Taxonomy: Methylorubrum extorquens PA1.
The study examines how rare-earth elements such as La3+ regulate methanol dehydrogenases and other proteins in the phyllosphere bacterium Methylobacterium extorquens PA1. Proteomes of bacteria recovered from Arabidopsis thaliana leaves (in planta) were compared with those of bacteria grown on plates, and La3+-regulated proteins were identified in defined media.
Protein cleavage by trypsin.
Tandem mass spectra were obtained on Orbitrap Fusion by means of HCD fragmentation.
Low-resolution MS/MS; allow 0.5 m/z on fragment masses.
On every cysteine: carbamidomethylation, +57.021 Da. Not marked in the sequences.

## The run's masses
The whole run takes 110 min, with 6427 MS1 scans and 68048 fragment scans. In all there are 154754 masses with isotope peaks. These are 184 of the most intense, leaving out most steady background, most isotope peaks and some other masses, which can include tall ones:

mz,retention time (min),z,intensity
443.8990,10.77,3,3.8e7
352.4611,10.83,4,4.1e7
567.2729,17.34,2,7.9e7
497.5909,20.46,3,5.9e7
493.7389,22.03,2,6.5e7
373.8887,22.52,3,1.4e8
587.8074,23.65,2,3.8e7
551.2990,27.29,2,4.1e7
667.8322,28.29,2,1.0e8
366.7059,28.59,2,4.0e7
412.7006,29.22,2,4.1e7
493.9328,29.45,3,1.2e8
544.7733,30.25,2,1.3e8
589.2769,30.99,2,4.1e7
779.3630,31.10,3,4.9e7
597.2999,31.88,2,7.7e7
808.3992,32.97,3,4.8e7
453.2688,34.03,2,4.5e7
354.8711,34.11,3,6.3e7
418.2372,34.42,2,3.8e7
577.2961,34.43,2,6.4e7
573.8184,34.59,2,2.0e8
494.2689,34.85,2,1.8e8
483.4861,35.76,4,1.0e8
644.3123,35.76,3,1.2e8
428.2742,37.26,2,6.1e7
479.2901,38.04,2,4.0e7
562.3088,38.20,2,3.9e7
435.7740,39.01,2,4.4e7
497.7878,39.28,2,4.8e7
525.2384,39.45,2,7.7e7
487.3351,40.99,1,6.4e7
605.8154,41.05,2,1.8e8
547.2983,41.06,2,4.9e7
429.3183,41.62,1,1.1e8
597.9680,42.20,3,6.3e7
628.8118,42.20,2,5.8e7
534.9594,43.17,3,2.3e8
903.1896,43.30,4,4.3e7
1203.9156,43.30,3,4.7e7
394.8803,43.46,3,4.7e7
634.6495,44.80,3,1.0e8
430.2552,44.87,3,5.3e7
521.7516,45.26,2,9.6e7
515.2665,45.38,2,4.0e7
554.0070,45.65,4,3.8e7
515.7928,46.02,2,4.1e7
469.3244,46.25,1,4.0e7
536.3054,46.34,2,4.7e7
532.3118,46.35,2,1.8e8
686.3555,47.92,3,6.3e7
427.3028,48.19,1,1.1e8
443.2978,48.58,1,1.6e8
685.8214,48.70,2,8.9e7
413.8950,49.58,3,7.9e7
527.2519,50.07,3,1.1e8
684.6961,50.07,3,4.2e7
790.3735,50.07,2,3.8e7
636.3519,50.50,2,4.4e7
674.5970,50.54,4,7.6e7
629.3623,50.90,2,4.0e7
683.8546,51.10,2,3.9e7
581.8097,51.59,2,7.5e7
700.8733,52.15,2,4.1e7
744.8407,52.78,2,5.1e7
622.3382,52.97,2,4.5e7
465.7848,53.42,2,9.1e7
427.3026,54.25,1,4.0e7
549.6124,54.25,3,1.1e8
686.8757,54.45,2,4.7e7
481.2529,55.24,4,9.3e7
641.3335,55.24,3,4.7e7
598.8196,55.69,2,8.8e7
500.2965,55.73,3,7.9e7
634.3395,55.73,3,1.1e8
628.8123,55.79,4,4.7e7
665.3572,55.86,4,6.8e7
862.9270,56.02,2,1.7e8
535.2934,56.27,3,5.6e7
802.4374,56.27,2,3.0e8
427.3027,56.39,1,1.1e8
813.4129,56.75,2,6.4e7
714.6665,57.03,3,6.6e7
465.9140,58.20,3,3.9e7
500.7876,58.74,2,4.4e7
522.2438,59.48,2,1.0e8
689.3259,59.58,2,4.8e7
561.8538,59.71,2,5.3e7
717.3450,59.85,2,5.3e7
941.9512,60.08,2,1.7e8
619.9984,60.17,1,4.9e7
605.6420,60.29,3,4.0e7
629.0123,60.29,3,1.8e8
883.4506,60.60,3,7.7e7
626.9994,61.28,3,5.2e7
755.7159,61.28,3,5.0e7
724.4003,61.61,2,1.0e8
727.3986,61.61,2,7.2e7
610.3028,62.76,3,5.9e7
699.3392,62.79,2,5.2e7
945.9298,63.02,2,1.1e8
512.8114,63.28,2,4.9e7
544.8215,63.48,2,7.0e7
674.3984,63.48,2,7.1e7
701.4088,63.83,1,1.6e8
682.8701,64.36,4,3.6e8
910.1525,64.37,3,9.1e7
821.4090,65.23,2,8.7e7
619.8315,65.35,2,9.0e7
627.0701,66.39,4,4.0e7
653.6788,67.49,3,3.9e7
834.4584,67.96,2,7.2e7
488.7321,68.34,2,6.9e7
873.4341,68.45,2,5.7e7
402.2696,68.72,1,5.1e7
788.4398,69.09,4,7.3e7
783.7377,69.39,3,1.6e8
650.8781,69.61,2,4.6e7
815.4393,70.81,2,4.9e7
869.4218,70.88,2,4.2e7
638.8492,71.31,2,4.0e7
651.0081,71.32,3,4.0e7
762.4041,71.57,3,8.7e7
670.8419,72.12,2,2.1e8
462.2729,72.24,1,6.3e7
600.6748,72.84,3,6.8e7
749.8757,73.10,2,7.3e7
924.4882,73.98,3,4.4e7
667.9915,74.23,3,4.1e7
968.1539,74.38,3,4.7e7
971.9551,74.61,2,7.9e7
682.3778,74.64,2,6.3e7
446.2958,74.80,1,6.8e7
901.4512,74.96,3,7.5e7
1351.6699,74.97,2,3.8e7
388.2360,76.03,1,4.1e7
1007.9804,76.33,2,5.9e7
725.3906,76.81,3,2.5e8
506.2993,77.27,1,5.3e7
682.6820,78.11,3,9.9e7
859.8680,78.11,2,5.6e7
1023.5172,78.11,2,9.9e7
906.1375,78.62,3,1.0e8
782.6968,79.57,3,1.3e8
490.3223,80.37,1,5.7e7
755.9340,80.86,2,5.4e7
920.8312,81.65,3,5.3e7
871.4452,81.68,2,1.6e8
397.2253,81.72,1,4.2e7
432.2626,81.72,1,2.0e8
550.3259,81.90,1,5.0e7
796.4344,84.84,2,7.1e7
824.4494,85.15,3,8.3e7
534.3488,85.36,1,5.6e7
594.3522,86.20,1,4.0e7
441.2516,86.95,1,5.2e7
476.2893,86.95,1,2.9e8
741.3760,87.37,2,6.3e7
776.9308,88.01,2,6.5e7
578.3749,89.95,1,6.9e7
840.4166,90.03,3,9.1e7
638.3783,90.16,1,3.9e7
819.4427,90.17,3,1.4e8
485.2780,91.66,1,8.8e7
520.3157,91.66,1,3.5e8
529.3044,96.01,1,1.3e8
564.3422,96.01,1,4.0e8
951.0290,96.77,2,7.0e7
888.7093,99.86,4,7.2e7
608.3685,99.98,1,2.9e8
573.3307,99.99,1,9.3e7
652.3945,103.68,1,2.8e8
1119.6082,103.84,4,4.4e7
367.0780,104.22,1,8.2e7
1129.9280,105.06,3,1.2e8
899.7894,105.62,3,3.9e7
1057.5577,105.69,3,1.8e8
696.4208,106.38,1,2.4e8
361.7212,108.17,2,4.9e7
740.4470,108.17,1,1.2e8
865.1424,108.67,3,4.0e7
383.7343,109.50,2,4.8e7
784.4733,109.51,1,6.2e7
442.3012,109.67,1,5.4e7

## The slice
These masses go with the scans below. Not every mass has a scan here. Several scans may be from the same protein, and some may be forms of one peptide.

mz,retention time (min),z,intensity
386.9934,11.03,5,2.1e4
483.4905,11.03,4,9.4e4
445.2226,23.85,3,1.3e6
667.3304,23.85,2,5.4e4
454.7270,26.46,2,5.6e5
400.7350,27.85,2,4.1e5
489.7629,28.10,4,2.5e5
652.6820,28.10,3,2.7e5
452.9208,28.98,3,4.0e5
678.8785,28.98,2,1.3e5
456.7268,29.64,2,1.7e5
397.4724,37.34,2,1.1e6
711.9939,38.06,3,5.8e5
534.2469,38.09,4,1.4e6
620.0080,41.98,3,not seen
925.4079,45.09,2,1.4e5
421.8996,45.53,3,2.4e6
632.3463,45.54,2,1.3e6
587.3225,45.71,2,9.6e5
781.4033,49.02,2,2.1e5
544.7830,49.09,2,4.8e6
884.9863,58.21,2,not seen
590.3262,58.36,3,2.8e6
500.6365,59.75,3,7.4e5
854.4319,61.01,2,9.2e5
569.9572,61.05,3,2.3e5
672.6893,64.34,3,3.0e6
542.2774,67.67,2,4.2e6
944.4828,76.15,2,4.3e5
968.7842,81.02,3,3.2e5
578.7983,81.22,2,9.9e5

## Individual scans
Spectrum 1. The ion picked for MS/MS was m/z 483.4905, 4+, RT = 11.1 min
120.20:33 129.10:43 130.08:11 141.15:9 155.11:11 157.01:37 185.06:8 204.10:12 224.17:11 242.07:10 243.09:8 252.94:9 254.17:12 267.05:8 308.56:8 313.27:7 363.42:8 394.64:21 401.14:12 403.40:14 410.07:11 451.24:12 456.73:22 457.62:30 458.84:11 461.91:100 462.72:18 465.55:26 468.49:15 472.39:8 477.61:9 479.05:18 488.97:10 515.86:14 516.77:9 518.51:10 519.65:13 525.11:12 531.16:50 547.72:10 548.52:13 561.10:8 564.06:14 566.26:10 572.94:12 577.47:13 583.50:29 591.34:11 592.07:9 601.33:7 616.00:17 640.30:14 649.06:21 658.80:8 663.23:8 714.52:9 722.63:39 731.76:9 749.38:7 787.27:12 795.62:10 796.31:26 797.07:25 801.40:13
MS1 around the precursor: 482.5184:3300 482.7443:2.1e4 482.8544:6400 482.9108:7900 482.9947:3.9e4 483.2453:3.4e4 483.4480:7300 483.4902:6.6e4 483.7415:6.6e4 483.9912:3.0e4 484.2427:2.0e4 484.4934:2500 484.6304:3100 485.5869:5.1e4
Identified fragments: 204.10 (y(2) +GK), 308.56 (y(6)^2+), 801.40 (y(8) +GK), 465.55 (y(9)^2+ +K), 591.34 (y(11)^2+ +HD), 649.06 (y(12)^2+ +D), 722.63 (y(13)^2+ +F), 531.16 (y(14)^3+ +F), 185.06 (b(2) +SP), 242.07 (b(3) +G), 129.10 (y(1)-18), 224.17 (b(3)-18), 157.01 (a(2)), 313.27 (a(4)), 120.20 (immonium F)
Peptide call: SPGVFFDHDKGKTHSSGK [99%]

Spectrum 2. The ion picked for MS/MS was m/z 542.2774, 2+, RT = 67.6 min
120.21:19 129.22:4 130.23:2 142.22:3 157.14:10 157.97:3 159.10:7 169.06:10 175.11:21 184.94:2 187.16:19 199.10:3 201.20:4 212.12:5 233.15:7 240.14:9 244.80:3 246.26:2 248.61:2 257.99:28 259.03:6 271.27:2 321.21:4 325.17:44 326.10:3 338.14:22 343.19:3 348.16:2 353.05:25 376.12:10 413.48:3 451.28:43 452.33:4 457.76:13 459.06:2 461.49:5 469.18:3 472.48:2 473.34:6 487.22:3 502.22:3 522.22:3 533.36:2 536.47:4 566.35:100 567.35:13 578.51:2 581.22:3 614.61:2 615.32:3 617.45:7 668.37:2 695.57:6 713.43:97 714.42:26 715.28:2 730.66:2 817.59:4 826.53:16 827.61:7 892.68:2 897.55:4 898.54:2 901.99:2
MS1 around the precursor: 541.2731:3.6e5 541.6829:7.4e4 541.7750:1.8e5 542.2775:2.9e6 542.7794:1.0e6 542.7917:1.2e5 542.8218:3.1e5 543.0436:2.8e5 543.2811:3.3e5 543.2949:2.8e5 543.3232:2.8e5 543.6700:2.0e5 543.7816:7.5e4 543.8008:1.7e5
Identified fragments: 175.11 (y(1) +R), 338.14 (y(2) +Y), 451.28 (y(3) +I), 566.35 (y(4) +D), 713.43 (y(5) +F), 826.53 (y(6) +L), 897.55 (y(7) +A), 187.16 (b(2) +EG), 257.99 (b(3) +A), 157.14 (y(1)-18), 321.21 (y(2)-17), 169.06 (b(2)-18), 240.14 (b(3)-18), 615.32 (b(6)-18), 159.10 (a(2)), 343.19 (a(4)), 120.21 (immonium F), 452.33 (y(3) isotope), 567.35 (y(4) isotope), 714.42 (y(5) isotope), 827.61 (y(6) isotope), 898.54 (y(7) isotope)
Peptide call: EGALFDIYR [99%]

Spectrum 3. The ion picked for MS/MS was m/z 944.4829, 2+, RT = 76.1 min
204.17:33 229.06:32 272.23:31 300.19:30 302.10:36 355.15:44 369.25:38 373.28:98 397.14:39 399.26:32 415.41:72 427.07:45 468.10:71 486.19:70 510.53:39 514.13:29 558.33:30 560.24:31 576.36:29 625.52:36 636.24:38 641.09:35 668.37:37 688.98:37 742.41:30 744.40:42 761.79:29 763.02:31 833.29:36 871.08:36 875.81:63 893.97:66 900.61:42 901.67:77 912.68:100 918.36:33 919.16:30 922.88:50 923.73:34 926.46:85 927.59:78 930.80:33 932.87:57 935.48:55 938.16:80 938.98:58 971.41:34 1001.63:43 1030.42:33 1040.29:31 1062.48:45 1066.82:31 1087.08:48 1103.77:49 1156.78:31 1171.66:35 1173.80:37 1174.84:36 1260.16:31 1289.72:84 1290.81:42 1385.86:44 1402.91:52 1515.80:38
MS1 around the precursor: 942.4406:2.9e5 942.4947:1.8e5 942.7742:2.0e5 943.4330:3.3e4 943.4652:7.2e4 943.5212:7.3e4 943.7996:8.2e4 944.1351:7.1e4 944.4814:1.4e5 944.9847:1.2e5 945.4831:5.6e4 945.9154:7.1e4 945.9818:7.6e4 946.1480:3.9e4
Identified fragments: 204.17 (y(2) +GK), 901.67 (y(9)), 1103.77 (y(11) +DS), 1289.72 (y(13) +DA), 1402.91 (y(14) +I), 1515.80 (y(15) +L), 373.28 (b(4)), 900.61 (b(9)), 1173.80 (b(12) +SGE), 935.48 (p-18^2+), 1290.81 (y(13) isotope)
Peptide call: ASVDLIDADSGEVVLEAGK [99%]

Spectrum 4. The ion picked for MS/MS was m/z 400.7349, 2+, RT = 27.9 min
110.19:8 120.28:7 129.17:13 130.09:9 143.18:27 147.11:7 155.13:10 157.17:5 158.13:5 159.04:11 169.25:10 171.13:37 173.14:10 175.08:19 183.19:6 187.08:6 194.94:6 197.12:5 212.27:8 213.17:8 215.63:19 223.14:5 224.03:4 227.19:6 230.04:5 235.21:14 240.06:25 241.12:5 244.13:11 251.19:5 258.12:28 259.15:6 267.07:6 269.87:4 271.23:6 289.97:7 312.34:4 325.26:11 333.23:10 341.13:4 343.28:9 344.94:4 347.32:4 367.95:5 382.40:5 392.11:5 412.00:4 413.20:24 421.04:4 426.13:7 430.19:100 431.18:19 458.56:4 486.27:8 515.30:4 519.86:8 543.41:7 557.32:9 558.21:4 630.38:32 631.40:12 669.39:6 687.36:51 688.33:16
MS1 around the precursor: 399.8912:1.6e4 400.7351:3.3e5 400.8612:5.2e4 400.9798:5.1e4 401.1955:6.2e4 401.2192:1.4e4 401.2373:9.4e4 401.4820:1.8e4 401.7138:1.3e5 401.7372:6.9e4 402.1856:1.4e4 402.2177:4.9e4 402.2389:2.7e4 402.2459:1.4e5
Identified fragments: 175.08 (y(1) +R), 333.23 (y(3) +GT), 430.19 (y(4) +P), 215.63 (y(4)^2+), 630.38 (y(6) +SL), 687.36 (y(7) +G), 171.13 (b(2) +IG), 258.12 (b(3) +S), 157.17 (y(1)-18), 413.20 (y(4)-17), 669.39 (y(7)-18), 240.06 (b(3)-18), 143.18 (a(2)), 230.04 (a(3)), 431.18 (y(4) isotope), 631.40 (y(6) isotope), 688.33 (y(7) isotope)
Peptide call: IGSLPGTR [99%]

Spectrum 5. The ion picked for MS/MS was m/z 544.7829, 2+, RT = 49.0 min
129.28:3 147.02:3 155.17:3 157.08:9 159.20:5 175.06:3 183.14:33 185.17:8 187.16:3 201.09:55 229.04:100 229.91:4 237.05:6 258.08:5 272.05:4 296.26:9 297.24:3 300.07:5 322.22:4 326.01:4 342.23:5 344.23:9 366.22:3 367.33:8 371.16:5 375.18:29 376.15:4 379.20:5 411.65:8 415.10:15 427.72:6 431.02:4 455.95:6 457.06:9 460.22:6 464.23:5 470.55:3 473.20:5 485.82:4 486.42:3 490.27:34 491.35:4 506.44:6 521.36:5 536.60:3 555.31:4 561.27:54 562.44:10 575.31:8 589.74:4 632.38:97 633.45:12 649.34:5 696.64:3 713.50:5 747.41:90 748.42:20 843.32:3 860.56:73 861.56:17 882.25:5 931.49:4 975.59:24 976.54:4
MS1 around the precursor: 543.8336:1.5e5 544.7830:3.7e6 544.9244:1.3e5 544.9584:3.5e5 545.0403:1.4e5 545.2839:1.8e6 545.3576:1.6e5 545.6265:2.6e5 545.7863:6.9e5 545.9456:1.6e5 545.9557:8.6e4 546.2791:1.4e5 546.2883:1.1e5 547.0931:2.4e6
Identified fragments: 175.06 (y(1) +R), 375.18 (y(3) +TV), 490.27 (y(4) +D), 561.27 (y(5) +A), 632.38 (y(6) +A), 747.41 (y(7) +D), 860.56 (y(8) +L), 975.59 (y(9) +D), 229.04 (b(2) +LD), 342.23 (b(3) +L), 457.06 (b(4) +D), 157.08 (y(1)-18), 473.20 (y(4)-17), 201.09 (a(2)), 376.15 (y(3) isotope), 491.35 (y(4) isotope), 562.44 (y(5) isotope), 633.45 (y(6) isotope), 748.42 (y(7) isotope), 861.56 (y(8) isotope), 976.54 (y(9) isotope)
Peptide call: LDLDAADTVR [99%]

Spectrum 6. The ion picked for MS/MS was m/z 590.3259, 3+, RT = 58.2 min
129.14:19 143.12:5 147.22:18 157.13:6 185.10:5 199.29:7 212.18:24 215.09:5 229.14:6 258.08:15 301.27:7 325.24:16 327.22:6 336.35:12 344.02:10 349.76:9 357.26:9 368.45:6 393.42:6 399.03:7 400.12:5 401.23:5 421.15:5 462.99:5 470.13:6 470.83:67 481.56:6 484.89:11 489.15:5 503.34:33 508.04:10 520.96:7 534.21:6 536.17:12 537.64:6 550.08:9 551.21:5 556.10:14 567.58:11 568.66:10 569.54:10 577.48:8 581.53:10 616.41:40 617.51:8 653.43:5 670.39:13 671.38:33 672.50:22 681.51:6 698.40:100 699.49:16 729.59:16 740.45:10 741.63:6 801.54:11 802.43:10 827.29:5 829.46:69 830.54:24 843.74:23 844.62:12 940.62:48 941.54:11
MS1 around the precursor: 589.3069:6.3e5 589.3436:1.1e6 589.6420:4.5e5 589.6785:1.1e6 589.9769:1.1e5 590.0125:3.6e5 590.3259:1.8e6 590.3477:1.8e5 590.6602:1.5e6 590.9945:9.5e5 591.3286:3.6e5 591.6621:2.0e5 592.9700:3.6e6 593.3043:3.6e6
Identified fragments: 147.22 (y(1) +K), 503.34 (y(4) +EVQ), 616.41 (y(5) +I), 729.59 (y(6) +L), 940.62 (y(8) +PN), 470.83 (y(8)^2+), 569.54 (b(5)), 349.76 (b(6)^2+ +E), 829.46 (b(7) +M), 520.96 (b(9)^2+ +PN), 577.48 (b(10)^2+ +L), 129.14 (y(1)-18), 357.26 (y(3)-17), 681.51 (b(6)-17), 698.40 (b(6) or b(12)^2+), 617.51 (y(5) isotope), 830.54 (b(7) isotope), 941.54 (y(8) isotope)
Peptide call: IREVAEMPNLIEVQK [99%]

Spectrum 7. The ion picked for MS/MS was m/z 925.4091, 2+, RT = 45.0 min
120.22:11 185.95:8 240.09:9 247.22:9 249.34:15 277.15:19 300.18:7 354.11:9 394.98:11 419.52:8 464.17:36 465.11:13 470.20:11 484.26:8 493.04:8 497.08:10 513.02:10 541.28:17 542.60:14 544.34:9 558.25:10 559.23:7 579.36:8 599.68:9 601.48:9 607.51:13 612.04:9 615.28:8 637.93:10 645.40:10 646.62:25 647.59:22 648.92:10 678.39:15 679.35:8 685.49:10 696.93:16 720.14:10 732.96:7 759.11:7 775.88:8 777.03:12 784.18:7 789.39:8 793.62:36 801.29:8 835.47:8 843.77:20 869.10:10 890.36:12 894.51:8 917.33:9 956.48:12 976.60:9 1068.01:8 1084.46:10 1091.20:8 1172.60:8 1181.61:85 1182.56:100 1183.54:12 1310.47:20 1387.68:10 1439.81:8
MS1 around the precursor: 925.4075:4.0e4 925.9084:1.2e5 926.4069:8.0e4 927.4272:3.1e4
Identified fragments: 464.17 (y(3) +ECR), 579.36 (y(4) +D), 678.39 (y(5) +V), 956.48 (y(7) +YD), 1084.46 (y(8) +K), 1181.61 (y(9) +P), 720.14 (y(11)^2+ +EQ), 793.62 (y(12)^2+ +F), 541.28 (b(4)), 894.51 (b(7) +QPK), 1172.60 (b(9) +YD), 247.22 (b(2)-18), 120.22 (immonium F), 465.11 (y(3) isotope), 679.35 (y(5) isotope)
Peptide call: YTFEQPKYDVDECR [99%]

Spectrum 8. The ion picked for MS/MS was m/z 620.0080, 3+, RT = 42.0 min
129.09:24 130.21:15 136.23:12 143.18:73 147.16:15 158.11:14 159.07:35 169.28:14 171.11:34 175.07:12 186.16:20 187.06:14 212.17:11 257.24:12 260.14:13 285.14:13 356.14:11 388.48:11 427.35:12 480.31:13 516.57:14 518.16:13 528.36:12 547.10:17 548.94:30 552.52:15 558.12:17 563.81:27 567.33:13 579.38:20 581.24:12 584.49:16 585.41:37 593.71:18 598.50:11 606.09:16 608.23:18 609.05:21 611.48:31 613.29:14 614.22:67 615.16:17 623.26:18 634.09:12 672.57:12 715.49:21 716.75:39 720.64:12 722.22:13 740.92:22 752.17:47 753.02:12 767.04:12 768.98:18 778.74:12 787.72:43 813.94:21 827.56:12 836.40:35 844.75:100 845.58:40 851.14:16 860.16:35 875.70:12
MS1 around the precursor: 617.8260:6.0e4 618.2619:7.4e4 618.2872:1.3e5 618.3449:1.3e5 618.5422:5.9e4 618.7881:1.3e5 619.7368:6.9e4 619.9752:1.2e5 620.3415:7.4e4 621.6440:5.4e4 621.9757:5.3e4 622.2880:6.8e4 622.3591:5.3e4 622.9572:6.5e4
Identified fragments: 147.16 (y(1) +K), 260.14 (y(2) +L), 875.70 (y(7)), 716.75 (y(12)^2+), 752.17 (y(13)^2+ +A), 787.72 (y(14)^2+ +A), 844.75 (y(15)^2+ +N), 171.11 (b(2) +AV), 285.14 (b(3) +N), 356.14 (b(4) +A), 427.35 (b(5) +A), 613.29 (b(7) +AD), 548.94 (b(11)^2+), 606.09 (b(12)^2+ +N), 129.09 (y(1)-18), 480.31 (b(6)-18), 143.18 (a(2)), 257.24 (a(3)), 614.22 (p-18^3+)
Peptide call: AVNAAADKLEINKEMLK [99%]

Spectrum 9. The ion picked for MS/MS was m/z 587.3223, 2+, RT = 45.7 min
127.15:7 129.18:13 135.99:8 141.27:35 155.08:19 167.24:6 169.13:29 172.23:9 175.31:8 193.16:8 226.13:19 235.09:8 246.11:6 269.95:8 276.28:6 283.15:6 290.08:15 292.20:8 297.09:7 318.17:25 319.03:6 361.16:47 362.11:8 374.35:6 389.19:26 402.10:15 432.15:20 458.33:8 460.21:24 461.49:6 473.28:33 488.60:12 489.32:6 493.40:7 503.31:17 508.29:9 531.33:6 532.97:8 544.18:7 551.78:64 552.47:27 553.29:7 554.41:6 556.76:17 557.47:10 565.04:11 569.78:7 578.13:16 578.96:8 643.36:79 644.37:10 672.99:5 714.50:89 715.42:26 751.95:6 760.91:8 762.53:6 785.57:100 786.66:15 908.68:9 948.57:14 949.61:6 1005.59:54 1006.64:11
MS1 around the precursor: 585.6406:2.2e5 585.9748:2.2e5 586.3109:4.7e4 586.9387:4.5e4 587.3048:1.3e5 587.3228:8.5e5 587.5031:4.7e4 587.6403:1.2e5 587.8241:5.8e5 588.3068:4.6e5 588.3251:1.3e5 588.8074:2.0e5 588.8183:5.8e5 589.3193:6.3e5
Identified fragments: 246.11 (y(2) +AR), 473.28 (y(5) +AGV), 643.36 (y(7) +GL), 714.50 (y(8) +A), 785.57 (y(9) +A), 948.57 (y(10) +Y), 1005.59 (y(11) +G), 551.78 (y(12)^2+ +P), 169.13 (b(2) +AP), 226.13 (b(3) +G), 389.19 (b(4) +Y), 460.21 (b(5) +A), 531.33 (b(6) +A), 141.27 (a(2)), 361.16 (a(4)), 432.15 (a(5)), 503.31 (y(11)^2+ or a(6)), 135.99 (immonium Y), 644.37 (y(7) isotope), 715.42 (y(8) isotope), 786.66 (y(9) isotope), 949.61 (y(10) isotope), 1006.64 (y(11) isotope)
Peptide call: APGYAAGLAGVAR [99%]

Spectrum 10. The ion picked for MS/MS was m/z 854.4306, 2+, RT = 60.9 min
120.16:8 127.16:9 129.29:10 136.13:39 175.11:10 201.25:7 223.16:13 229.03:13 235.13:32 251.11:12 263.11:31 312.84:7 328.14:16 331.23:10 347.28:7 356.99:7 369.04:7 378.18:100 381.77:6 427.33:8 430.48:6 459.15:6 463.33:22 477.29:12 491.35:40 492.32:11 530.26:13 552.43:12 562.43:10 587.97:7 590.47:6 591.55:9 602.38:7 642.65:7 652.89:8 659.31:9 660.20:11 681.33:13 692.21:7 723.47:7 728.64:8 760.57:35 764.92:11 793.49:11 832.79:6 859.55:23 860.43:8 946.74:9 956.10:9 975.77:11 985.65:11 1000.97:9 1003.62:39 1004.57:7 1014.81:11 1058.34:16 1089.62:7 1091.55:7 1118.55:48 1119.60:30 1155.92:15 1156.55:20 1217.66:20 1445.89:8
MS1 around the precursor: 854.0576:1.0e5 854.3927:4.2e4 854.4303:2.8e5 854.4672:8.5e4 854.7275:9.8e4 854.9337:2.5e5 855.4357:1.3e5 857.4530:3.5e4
Identified fragments: 175.11 (y(1) +R), 331.23 (y(3) +GV), 459.15 (y(4) +Q), 530.26 (y(5) +A), 659.31 (y(6) +E), 760.57 (y(7) +T), 859.55 (y(8) +V), 430.48 (y(8)^2+), 946.74 (y(9) +S), 1003.62 (y(10) +G), 1118.55 (y(11) +D), 1217.66 (y(12) +V), 1445.89 (y(14) +DL), 723.47 (y(14)^2+), 263.11 (b(2) +YV), 378.18 (b(3) +D), 491.35 (b(4) +L), 590.47 (b(5) +V), 235.13 (a(2)), 463.33 (a(4)), 562.43 (a(5)), 492.32 (b(4) isotope), 860.43 (y(8) isotope), 1004.57 (y(10) isotope), 1119.60 (y(11) isotope)
Peptide call: YVDLVDGSVTEAQGVR [99%]

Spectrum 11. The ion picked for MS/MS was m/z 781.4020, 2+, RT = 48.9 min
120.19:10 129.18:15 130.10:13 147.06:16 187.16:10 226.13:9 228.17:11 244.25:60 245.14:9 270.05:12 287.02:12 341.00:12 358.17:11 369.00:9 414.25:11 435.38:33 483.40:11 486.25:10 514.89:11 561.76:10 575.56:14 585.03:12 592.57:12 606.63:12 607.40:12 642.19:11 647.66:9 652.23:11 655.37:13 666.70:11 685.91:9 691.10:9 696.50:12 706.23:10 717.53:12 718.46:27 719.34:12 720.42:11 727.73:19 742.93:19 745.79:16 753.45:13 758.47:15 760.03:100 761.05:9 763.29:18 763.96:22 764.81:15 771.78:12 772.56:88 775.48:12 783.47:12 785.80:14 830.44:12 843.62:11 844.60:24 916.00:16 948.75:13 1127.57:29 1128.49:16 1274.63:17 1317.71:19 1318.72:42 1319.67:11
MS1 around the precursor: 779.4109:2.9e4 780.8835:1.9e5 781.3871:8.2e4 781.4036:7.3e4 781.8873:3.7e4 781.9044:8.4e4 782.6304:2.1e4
Identified fragments: 435.38 (y(3) +FIR), 647.66 (y(5) +PD), 948.75 (y(8) +LST), 228.17 (b(2) +AR), 414.25 (b(4) +GE), 1127.57 (b(11)), 1274.63 (b(12) +F), 1317.71 (y(12)-17), 772.56 (p-18^2+), 120.19 (immonium F), 1128.49 (b(11) isotope)
Peptide call: ARGEAELSTPDFIR [95%]

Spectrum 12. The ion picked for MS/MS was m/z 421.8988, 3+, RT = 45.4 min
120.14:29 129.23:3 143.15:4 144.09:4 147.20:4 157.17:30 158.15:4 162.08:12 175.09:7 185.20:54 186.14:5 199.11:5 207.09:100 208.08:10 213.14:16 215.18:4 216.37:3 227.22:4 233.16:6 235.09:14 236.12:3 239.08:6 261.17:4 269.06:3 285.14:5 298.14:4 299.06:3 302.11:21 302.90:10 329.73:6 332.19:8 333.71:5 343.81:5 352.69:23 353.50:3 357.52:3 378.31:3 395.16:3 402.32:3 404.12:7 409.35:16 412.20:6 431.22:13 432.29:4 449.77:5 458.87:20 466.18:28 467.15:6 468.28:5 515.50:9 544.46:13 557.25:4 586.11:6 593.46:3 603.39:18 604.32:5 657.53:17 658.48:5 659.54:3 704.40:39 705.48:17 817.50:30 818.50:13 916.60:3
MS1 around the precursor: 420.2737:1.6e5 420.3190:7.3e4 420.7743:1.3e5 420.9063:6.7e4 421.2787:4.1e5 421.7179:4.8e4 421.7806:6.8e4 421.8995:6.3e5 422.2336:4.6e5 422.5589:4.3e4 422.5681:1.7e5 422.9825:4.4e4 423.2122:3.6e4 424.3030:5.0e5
Identified fragments: 175.09 (y(1) +R), 466.18 (y(3) +YQ), 603.39 (y(4) +H), 302.11 (y(4)^2+), 704.40 (y(5) +T), 352.69 (y(5)^2+), 817.50 (y(6) +I), 409.35 (y(6)^2+), 916.60 (y(7) +V), 458.87 (y(7)^2+), 515.50 (y(8)^2+ +L), 235.09 (b(2) +SF), 157.17 (y(1)-18), 285.14 (y(2)-18), 207.09 (a(2)), 120.14 (immonium F), 467.15 (y(3) isotope), 604.32 (y(4) isotope), 705.48 (y(5) isotope), 818.50 (y(6) isotope)
Peptide call: SFLVITHYQR [99%]

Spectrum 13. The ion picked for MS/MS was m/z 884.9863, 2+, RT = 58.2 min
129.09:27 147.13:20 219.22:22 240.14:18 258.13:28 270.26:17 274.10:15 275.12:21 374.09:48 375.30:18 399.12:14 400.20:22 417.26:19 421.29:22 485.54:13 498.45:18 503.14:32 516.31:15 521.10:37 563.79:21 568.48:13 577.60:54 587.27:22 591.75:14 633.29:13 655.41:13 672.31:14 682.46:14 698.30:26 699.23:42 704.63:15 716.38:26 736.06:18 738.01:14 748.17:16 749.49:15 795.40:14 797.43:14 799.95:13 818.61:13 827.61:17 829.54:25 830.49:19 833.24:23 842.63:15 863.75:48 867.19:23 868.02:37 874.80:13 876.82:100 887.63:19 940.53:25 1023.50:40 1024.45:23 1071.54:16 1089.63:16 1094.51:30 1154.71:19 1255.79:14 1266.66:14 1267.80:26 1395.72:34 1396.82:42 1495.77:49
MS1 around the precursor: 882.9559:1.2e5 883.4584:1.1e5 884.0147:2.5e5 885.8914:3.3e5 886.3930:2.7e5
The same neutral mass as scan 6, at another charge and at about the same time. The peaks in common include that scan's b(7), b(9)^2+, b(10)^2+, y(1), y(4) and y(8).
Identified fragments: 147.13 (y(1) +K), 275.12 (y(2) +Q), 374.09 (y(3) +V), 503.14 (y(4) +E), 940.53 (y(8)), 1071.54 (y(9) +M), 270.26 (b(2) +IR), 399.12 (b(3) +E), 498.45 (b(4) +V), 698.30 (b(6) +AE), 829.54 (b(7) +M), 521.10 (b(9)^2+ +PN), 577.60 (b(10)^2+ +L), 1266.66 (b(11) +I), 1395.72 (b(12) +E), 129.09 (y(1)-18), 258.13 (y(2)-17), 1023.50 (b(9)-17), 876.82 (p-17^2+), 1024.45 (b(9)-17 isotope)
Peptide call: IREVAEMPNLIEVQK [99%]

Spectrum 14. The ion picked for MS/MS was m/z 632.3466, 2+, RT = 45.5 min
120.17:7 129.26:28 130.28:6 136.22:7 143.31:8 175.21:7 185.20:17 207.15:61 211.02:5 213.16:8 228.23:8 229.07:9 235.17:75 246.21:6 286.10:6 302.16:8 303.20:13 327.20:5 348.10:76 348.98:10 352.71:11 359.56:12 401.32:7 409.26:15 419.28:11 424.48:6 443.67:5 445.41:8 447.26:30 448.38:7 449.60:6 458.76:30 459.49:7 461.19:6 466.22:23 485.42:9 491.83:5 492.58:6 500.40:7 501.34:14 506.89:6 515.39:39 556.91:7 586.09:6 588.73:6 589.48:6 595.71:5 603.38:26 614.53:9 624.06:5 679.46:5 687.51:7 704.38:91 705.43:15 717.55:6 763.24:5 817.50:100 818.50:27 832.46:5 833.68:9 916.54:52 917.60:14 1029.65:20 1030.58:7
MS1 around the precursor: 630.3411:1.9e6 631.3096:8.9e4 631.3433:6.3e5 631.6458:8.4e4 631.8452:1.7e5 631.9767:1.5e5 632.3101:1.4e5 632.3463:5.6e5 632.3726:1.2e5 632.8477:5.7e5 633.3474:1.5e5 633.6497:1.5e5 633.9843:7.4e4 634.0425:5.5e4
The same neutral mass as scan 12, in a different charge state and at about the same time. Shared peaks include that scan's y(4), y(5), y(5)^2+, y(6), y(6)^2+, y(7), y(7)^2+ and y(8)^2+.
Identified fragments: 175.21 (y(1) +R), 303.20 (y(2) +Q), 466.22 (y(3) +Y), 603.38 (y(4) +H), 704.38 (y(5) +T), 352.71 (y(5)^2+), 817.50 (y(6) +I), 409.26 (y(6)^2+), 916.54 (y(7) +V), 458.76 (y(7)^2+), 1029.65 (y(8) +L), 515.39 (y(8)^2+), 235.17 (b(2) +SF), 348.10 (b(3) +L), 447.26 (b(4) +V), 286.10 (y(2)-17), 207.15 (a(2)), 419.28 (a(4)), 120.17 (immonium F), 136.22 (immonium Y), 448.38 (b(4) isotope), 705.43 (y(5) isotope), 818.50 (y(6) isotope), 917.60 (y(7) isotope), 1030.58 (y(8) isotope)
Peptide call: SFLVITHYQR [99%]

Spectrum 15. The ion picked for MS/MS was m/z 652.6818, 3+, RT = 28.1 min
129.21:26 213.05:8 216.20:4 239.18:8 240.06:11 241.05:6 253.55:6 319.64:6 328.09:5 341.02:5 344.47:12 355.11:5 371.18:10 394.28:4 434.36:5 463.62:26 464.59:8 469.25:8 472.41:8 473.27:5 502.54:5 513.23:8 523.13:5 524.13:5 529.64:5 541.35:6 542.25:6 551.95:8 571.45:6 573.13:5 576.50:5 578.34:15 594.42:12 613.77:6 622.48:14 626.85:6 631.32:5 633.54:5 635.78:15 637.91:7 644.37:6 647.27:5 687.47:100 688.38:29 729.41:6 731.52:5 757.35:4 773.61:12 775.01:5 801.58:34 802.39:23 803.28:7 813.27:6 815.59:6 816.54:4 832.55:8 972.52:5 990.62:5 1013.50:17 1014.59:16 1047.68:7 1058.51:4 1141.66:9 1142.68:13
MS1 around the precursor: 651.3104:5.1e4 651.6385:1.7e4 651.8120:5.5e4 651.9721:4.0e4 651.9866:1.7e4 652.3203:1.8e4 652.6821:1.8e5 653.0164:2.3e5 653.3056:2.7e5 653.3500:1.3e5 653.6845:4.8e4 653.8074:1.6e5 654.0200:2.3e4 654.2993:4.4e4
Identified fragments: 687.47 (y(7)), 344.47 (y(7)^2+), 815.59 (y(8) +K), 472.41 (y(9)^2+ +Q), 1058.51 (y(10) +D), 578.34 (y(11)^2+ +P), 541.35 (b(5)), 801.58 (b(7) +PY), 1013.50 (b(9) +PD), 1141.66 (b(10) +Q), 571.45 (b(10)^2+), 635.78 (b(11)^2+ +K), 463.62 (y(9)-18^2+), 239.18 (b(2)-17), 688.38 (y(7) isotope)
Peptide call: RVPTSPYPDQKPGTSGLR [99%]

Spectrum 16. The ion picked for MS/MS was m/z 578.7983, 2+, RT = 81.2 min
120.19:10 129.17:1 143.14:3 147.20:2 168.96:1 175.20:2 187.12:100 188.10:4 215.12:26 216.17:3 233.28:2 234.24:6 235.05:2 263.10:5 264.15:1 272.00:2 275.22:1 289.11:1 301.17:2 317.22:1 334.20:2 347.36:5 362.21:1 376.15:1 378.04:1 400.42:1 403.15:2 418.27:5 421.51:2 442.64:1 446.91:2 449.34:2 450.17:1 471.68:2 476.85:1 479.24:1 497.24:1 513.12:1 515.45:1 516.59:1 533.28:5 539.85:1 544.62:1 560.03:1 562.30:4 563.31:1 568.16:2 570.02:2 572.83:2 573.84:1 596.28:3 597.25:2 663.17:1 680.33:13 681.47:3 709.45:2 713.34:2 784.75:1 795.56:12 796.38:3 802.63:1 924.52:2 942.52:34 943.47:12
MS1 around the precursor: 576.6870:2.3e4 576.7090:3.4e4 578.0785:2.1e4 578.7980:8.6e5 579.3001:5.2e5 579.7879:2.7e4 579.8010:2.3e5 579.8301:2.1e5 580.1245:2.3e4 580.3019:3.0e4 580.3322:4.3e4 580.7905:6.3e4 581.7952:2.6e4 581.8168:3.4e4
Identified fragments: 234.24 (y(2) +SK), 347.36 (y(3) +L), 418.27 (y(4) +A), 533.28 (y(5) +D), 680.33 (y(6) +F), 795.56 (y(7) +D), 942.52 (y(8) +F), 471.68 (y(8)^2+), 215.12 (b(2) +TL), 187.12 (a(2)), 596.28 (a(5)), 120.19 (immonium F), 681.47 (y(6) isotope), 796.38 (y(7) isotope), 943.47 (y(8) isotope)
Peptide call: TLFDFDALSK [99%]

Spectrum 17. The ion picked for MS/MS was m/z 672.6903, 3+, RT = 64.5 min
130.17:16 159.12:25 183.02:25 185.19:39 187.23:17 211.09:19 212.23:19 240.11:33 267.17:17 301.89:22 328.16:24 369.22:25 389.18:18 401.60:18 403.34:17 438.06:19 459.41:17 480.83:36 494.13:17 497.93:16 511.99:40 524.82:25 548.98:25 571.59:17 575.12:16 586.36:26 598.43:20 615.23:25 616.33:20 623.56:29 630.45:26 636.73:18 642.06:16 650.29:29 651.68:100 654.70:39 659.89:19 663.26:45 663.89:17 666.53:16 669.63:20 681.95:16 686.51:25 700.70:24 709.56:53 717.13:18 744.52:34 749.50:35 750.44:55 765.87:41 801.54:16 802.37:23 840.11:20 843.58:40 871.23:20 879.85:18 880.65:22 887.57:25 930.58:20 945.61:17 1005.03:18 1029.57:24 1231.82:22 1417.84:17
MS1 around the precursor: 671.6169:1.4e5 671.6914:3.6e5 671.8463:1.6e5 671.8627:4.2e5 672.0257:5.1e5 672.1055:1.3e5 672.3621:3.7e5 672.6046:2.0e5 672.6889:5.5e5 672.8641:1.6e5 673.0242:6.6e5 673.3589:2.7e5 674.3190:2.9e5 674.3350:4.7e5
Against scan 3, this peptide measures about 128.10 Da heavier. Moved by the same mass: scan 3's y(9) to 1029.57 (y(10) here), y(11) to 1231.82 (y(12) here), y(13) to 1417.84 (y(14) here).
Identified fragments: 403.34 (y(4)), 744.52 (y(7) +VLE), 843.58 (y(8) +V), 1029.57 (y(10) +GE), 1231.82 (y(12) +DS), 651.68 (y(13)^2+ +A), 1417.84 (y(14) +D), 709.56 (y(14)^2+), 765.87 (y(15)^2+ +I), 548.98 (y(16)^3+ +L), 879.85 (y(17)^2+ +D), 159.12 (b(2) +AS), 494.13 (b(10)^2+), 636.73 (b(13)^2+ +GEV), 686.51 (b(14)^2+ +V), 130.17 (y(1)-17), 240.11 (b(3)-18), 871.23 (y(17)-18^2+ or b(18)^2+)
Peptide call: ASVDLIDADSGEVVLEAGKK [99%]

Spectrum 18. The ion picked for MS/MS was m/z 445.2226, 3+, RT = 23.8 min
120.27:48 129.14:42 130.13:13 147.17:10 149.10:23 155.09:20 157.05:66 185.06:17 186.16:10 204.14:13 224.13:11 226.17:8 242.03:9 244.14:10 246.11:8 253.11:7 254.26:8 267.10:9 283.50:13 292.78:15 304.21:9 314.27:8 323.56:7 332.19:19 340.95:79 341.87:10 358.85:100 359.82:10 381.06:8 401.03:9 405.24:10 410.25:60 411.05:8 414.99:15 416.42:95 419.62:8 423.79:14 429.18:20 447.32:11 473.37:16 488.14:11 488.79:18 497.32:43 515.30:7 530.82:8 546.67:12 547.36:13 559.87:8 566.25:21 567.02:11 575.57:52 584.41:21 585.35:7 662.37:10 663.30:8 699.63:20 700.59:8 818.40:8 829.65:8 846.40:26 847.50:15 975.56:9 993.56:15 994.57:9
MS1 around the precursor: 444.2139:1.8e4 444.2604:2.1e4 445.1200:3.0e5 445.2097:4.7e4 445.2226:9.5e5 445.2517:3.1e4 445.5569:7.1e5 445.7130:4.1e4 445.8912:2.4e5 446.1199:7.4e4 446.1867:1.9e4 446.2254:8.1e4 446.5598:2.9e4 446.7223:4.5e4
Compared with scan 1, the neutral mass is about 597.29 Da lighter. Recurring here: that scan's b(2), b(3) and y(2). Moved by the same mass, divided by the ion's charge: that scan's y(11)^2+ to 292.78 (y(5)^2+ here), y(13)^2+ to 423.79 (y(7)^2+ here).
Identified fragments: 147.17 (y(1) +K), 204.14 (y(2) +G), 332.19 (y(3) +K), 447.32 (y(4) +D), 584.41 (y(5) +H), 292.78 (y(5)^2+), 846.40 (y(7) +FD), 423.79 (y(7)^2+), 993.56 (y(8) +F), 497.32 (y(8)^2+), 546.67 (y(9)^2+ +V), 575.57 (y(10)^2+ +G), 416.42 (y(11)^3+ +P), 185.06 (b(2) +SP), 242.03 (b(3) +G), 340.95 (b(4) +V), 129.14 (y(1)-18), 314.27 (y(3)-18), 429.18 (y(4)-18), 157.05 (a(2)), 224.13 (b(3)-18 or y(4)^2+), 120.27 (immonium F), 847.50 (y(7) isotope), 994.57 (y(8) isotope)
Peptide call: SPGVFFDHDKGK [99%]

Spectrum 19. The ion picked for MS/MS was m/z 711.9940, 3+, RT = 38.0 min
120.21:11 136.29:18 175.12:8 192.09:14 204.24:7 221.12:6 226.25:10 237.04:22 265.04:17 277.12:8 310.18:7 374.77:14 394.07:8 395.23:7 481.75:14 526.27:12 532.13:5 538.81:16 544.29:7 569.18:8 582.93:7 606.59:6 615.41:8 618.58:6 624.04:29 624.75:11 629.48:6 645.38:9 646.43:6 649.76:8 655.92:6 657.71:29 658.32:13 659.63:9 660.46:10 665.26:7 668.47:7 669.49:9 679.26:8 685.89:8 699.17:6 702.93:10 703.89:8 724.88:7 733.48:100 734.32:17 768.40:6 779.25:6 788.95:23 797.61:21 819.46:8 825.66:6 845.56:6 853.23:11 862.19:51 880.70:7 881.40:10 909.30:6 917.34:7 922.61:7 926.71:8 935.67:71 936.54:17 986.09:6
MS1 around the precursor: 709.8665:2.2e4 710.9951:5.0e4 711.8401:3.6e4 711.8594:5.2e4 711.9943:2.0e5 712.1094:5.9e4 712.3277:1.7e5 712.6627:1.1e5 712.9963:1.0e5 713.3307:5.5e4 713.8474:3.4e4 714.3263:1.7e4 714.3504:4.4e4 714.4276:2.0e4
Identified fragments: 175.12 (y(1) +R), 310.18 (y(4)^2+ +CRQ), 481.75 (y(7)^2+ +VDE), 733.48 (y(11)^2+), 797.61 (y(12)^2+ +Q), 862.19 (y(13)^2+ +E), 935.67 (y(14)^2+ +F), 624.04 (y(14)^3+), 986.09 (y(15)^2+ +T), 657.71 (y(15)^3+), 265.04 (b(2) +YT), 237.04 (a(2)), 120.21 (immonium F)
Peptide call: YTFEQPKYDVDECRQR [99%]

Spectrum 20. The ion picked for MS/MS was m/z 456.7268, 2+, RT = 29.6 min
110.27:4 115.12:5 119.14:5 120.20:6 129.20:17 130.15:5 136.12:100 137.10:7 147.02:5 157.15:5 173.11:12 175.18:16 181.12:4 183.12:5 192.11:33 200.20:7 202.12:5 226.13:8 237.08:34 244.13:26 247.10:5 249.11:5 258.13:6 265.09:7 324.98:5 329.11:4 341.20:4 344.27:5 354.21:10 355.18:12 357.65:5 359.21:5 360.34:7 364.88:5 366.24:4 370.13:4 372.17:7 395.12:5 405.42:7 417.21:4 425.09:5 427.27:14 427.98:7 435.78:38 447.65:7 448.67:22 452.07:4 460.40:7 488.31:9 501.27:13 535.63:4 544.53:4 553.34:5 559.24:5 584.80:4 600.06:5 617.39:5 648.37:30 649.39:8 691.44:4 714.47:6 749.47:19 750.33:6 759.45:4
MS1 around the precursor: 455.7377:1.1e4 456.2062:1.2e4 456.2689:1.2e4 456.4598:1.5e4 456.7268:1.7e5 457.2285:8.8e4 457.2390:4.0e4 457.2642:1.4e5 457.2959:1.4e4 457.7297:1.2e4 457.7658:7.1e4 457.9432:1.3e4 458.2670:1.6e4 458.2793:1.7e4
Identified fragments: 147.02 (y(1) +K), 244.13 (y(2) +P), 372.17 (y(3) +Q), 501.27 (y(4) +E), 648.37 (y(5) +F), 749.47 (y(6) +T), 265.09 (b(2) +YT), 226.13 (y(2)-18), 354.21 (y(3)-18), 355.18 (y(3)-17), 247.10 (b(2)-18), 237.08 (a(2)), 448.67 (p-17^2+), 649.39 (y(5) isotope), 750.33 (y(6) isotope)
Peptide call: YTFEQPK [99%]

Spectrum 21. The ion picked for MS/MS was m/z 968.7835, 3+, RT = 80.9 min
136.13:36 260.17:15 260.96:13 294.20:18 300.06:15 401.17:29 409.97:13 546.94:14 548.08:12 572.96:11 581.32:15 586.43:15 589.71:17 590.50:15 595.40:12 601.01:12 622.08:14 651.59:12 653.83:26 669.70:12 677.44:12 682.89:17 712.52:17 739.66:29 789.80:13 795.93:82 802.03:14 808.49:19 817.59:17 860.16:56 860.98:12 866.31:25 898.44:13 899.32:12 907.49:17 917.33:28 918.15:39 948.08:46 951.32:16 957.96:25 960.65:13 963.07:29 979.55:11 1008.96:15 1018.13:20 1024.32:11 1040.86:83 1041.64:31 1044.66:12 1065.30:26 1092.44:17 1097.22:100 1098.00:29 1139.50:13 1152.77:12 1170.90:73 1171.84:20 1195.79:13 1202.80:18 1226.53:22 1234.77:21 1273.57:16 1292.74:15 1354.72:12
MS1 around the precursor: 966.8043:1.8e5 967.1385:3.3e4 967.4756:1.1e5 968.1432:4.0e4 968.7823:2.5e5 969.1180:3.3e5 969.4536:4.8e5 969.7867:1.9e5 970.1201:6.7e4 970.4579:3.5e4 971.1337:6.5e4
Identified fragments: 294.20 (y(2) +FK), 907.49 (y(8)), 653.83 (y(12)^2+), 860.16 (y(16)^2+), 917.33 (y(17)^2+ +D), 1040.86 (y(19)^2+ +M(ox)V), 1097.22 (y(20)^2+ +L), 1170.90 (y(21)^2+ +F), 1234.77 (y(22)^2+ +Q), 1092.44 (b(20)^2+), 963.07 (p-18^3+), 136.13 (immonium Y)
Peptide call: ASYDQFLM(ox)VDEPEGGRADEGLQSVFK [90%]

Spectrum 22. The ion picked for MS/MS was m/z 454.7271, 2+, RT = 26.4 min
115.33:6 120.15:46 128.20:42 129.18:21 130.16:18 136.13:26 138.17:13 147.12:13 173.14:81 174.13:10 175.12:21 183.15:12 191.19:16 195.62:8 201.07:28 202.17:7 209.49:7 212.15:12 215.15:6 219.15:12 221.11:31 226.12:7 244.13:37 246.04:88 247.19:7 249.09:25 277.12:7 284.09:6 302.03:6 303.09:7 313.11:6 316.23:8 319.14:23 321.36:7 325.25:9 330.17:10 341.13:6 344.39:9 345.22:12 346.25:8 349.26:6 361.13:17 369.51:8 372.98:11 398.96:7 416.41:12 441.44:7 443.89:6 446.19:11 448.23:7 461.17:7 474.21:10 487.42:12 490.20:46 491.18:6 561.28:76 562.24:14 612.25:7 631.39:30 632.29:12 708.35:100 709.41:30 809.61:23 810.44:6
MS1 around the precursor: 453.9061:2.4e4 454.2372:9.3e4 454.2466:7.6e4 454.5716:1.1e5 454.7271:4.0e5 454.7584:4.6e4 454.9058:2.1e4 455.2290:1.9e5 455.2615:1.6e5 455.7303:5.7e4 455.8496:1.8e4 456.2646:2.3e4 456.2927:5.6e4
Identified fragments: 175.12 (y(1) +R), 361.13 (y(3) +DA), 490.20 (y(4) +E), 561.28 (y(5) +A), 708.35 (y(6) +F), 201.07 (b(2) +VT), 183.15 (b(2)-18), 330.17 (b(3)-18), 173.14 (a(2)), 246.04 (y(2) or y(4)^2+), 120.15 (immonium F), 491.18 (y(4) isotope), 562.24 (y(5) isotope), 709.41 (y(6) isotope)
Peptide call: VTFAEDAR [99%]

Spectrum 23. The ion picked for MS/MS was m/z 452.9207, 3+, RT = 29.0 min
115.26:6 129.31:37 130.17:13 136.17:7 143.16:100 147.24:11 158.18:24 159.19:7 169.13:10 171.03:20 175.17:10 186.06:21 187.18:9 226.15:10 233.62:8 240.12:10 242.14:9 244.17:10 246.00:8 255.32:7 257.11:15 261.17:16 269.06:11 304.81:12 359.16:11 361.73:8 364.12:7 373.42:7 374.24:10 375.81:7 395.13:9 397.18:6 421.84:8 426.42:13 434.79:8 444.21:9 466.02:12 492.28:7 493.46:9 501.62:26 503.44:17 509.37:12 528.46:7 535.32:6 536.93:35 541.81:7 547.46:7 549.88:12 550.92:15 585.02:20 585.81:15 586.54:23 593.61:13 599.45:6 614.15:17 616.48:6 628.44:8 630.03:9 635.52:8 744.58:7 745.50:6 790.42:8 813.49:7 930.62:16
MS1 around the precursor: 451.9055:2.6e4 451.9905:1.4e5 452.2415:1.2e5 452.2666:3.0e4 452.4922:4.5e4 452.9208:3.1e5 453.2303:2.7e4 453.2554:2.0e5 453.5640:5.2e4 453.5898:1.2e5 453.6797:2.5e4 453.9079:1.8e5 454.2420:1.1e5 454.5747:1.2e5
Against scan 8, this peptide measures about 501.26 Da lighter. Shared peaks include scan 8's b(2) and y(1). Moved by the same mass, divided by the ion's charge: that scan's y(7) to 374.24 (y(3) here), y(12)^2+ to 466.02 (y(8)^2+ here), y(13)^2+ to 501.62 (y(9)^2+ here), y(14)^2+ to 536.93 (y(10)^2+ here).
Identified fragments: 147.24 (y(1) +K), 261.17 (y(2) +N), 374.24 (y(3) +I), 503.44 (y(4) +E), 616.48 (y(5) +L), 744.58 (y(6) +K), 930.62 (y(8) +AD), 466.02 (y(8)^2+), 501.62 (y(9)^2+ +A), 536.93 (y(10)^2+ +A), 171.03 (b(2) +AV), 129.31 (y(1)-18), 244.17 (y(2)-17), 599.45 (y(5)-17), 143.16 (a(2))
Peptide call: AVNAAADKLEINK [99%]

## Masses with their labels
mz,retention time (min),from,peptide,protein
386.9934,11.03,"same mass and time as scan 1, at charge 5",SPGVFFDHDKGKTHSSGK,rpoB
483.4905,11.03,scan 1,SPGVFFDHDKGKTHSSGK,rpoB
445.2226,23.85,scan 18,SPGVFFDHDKGK,rpoB
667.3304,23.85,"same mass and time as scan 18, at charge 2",SPGVFFDHDKGK,rpoB
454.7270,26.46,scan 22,VTFAEDAR,"phosphoglucomutase (alpha-D-glucose-1,6-bisphosphate-dependent) (B7KS66)"
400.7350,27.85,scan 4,IGSLPGTR,"phosphoglucomutase (alpha-D-glucose-1,6-bisphosphate-dependent) (B7KS66)"
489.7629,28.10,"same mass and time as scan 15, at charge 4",RVPTSPYPDQKPGTSGLR,"phosphoglucomutase (alpha-D-glucose-1,6-bisphosphate-dependent) (B7KS66)"
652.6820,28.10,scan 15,RVPTSPYPDQKPGTSGLR,"phosphoglucomutase (alpha-D-glucose-1,6-bisphosphate-dependent) (B7KS66)"
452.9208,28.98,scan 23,AVNAAADKLEINK,sufC
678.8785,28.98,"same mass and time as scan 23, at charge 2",AVNAAADKLEINK,sufC
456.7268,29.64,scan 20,YTFEQPK,rpoB
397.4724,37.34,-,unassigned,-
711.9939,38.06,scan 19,YTFEQPKYDVDECRQR,rpoB
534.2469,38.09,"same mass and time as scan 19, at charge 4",YTFEQPKYDVDECRQR,rpoB
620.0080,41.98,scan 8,AVNAAADKLEINKEMLK,sufC
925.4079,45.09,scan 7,YTFEQPKYDVDECR,rpoB
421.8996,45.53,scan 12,SFLVITHYQR,sufC
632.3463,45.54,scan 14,SFLVITHYQR,sufC
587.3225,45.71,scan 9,APGYAAGLAGVAR,"phosphoglucomutase (alpha-D-glucose-1,6-bisphosphate-dependent) (B7KS66)"
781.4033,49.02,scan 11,ARGEAELSTPDFIR,sufC
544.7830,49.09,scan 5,LDLDAADTVR,rpoB
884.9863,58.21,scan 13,IREVAEMPNLIEVQK,rpoB
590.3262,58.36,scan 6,IREVAEMPNLIEVQK,rpoB
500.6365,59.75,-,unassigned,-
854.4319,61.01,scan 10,YVDLVDGSVTEAQGVR,"phosphoglucomutase (alpha-D-glucose-1,6-bisphosphate-dependent) (B7KS66)"
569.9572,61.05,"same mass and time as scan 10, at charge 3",YVDLVDGSVTEAQGVR,"phosphoglucomutase (alpha-D-glucose-1,6-bisphosphate-dependent) (B7KS66)"
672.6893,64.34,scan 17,ASVDLIDADSGEVVLEAGKK,rpoB
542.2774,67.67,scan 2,EGALFDIYR,rpoB
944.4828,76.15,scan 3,ASVDLIDADSGEVVLEAGK,rpoB
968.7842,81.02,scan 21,ASYDQFLM(ox)VDEPEGGRADEGLQSVFK,rpoB
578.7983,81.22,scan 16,TLFDFDALSK,"phosphoglucomutase (alpha-D-glucose-1,6-bisphosphate-dependent) (B7KS66)"

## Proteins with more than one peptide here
- Scans 1, 2, 3, 5, 6, 7, 13, 17, 18, 19, 20 and 21: 11 peptides of DNA-directed RNA polymerase subunit beta (rpoB, A9W8N8, Methylorubrum extorquens). These scans cover residues 18-58, 77-92, 158-175, 257-276, 368-376 and 417-426 of its 1376 residues.
- Scans 4, 9, 10, 15, 16 and 22: 6 peptides of phosphoglucomutase (alpha-D-glucose-1,6-bisphosphate-dependent) (Mchl_3113, B7KS66, Methylorubrum extorquens). These scans cover residues 5-22, 191-200, 308-320, 436-443 and 457-480 of its 543 residues.
- Scans 8, 11, 12, 14 and 23: 4 peptides of Fe-S cluster assembly ATPase SufC (sufC, A0A1S1P444, Methylorubrum extorquens). These scans cover residues 109-139 and 197-206 of its 250 residues.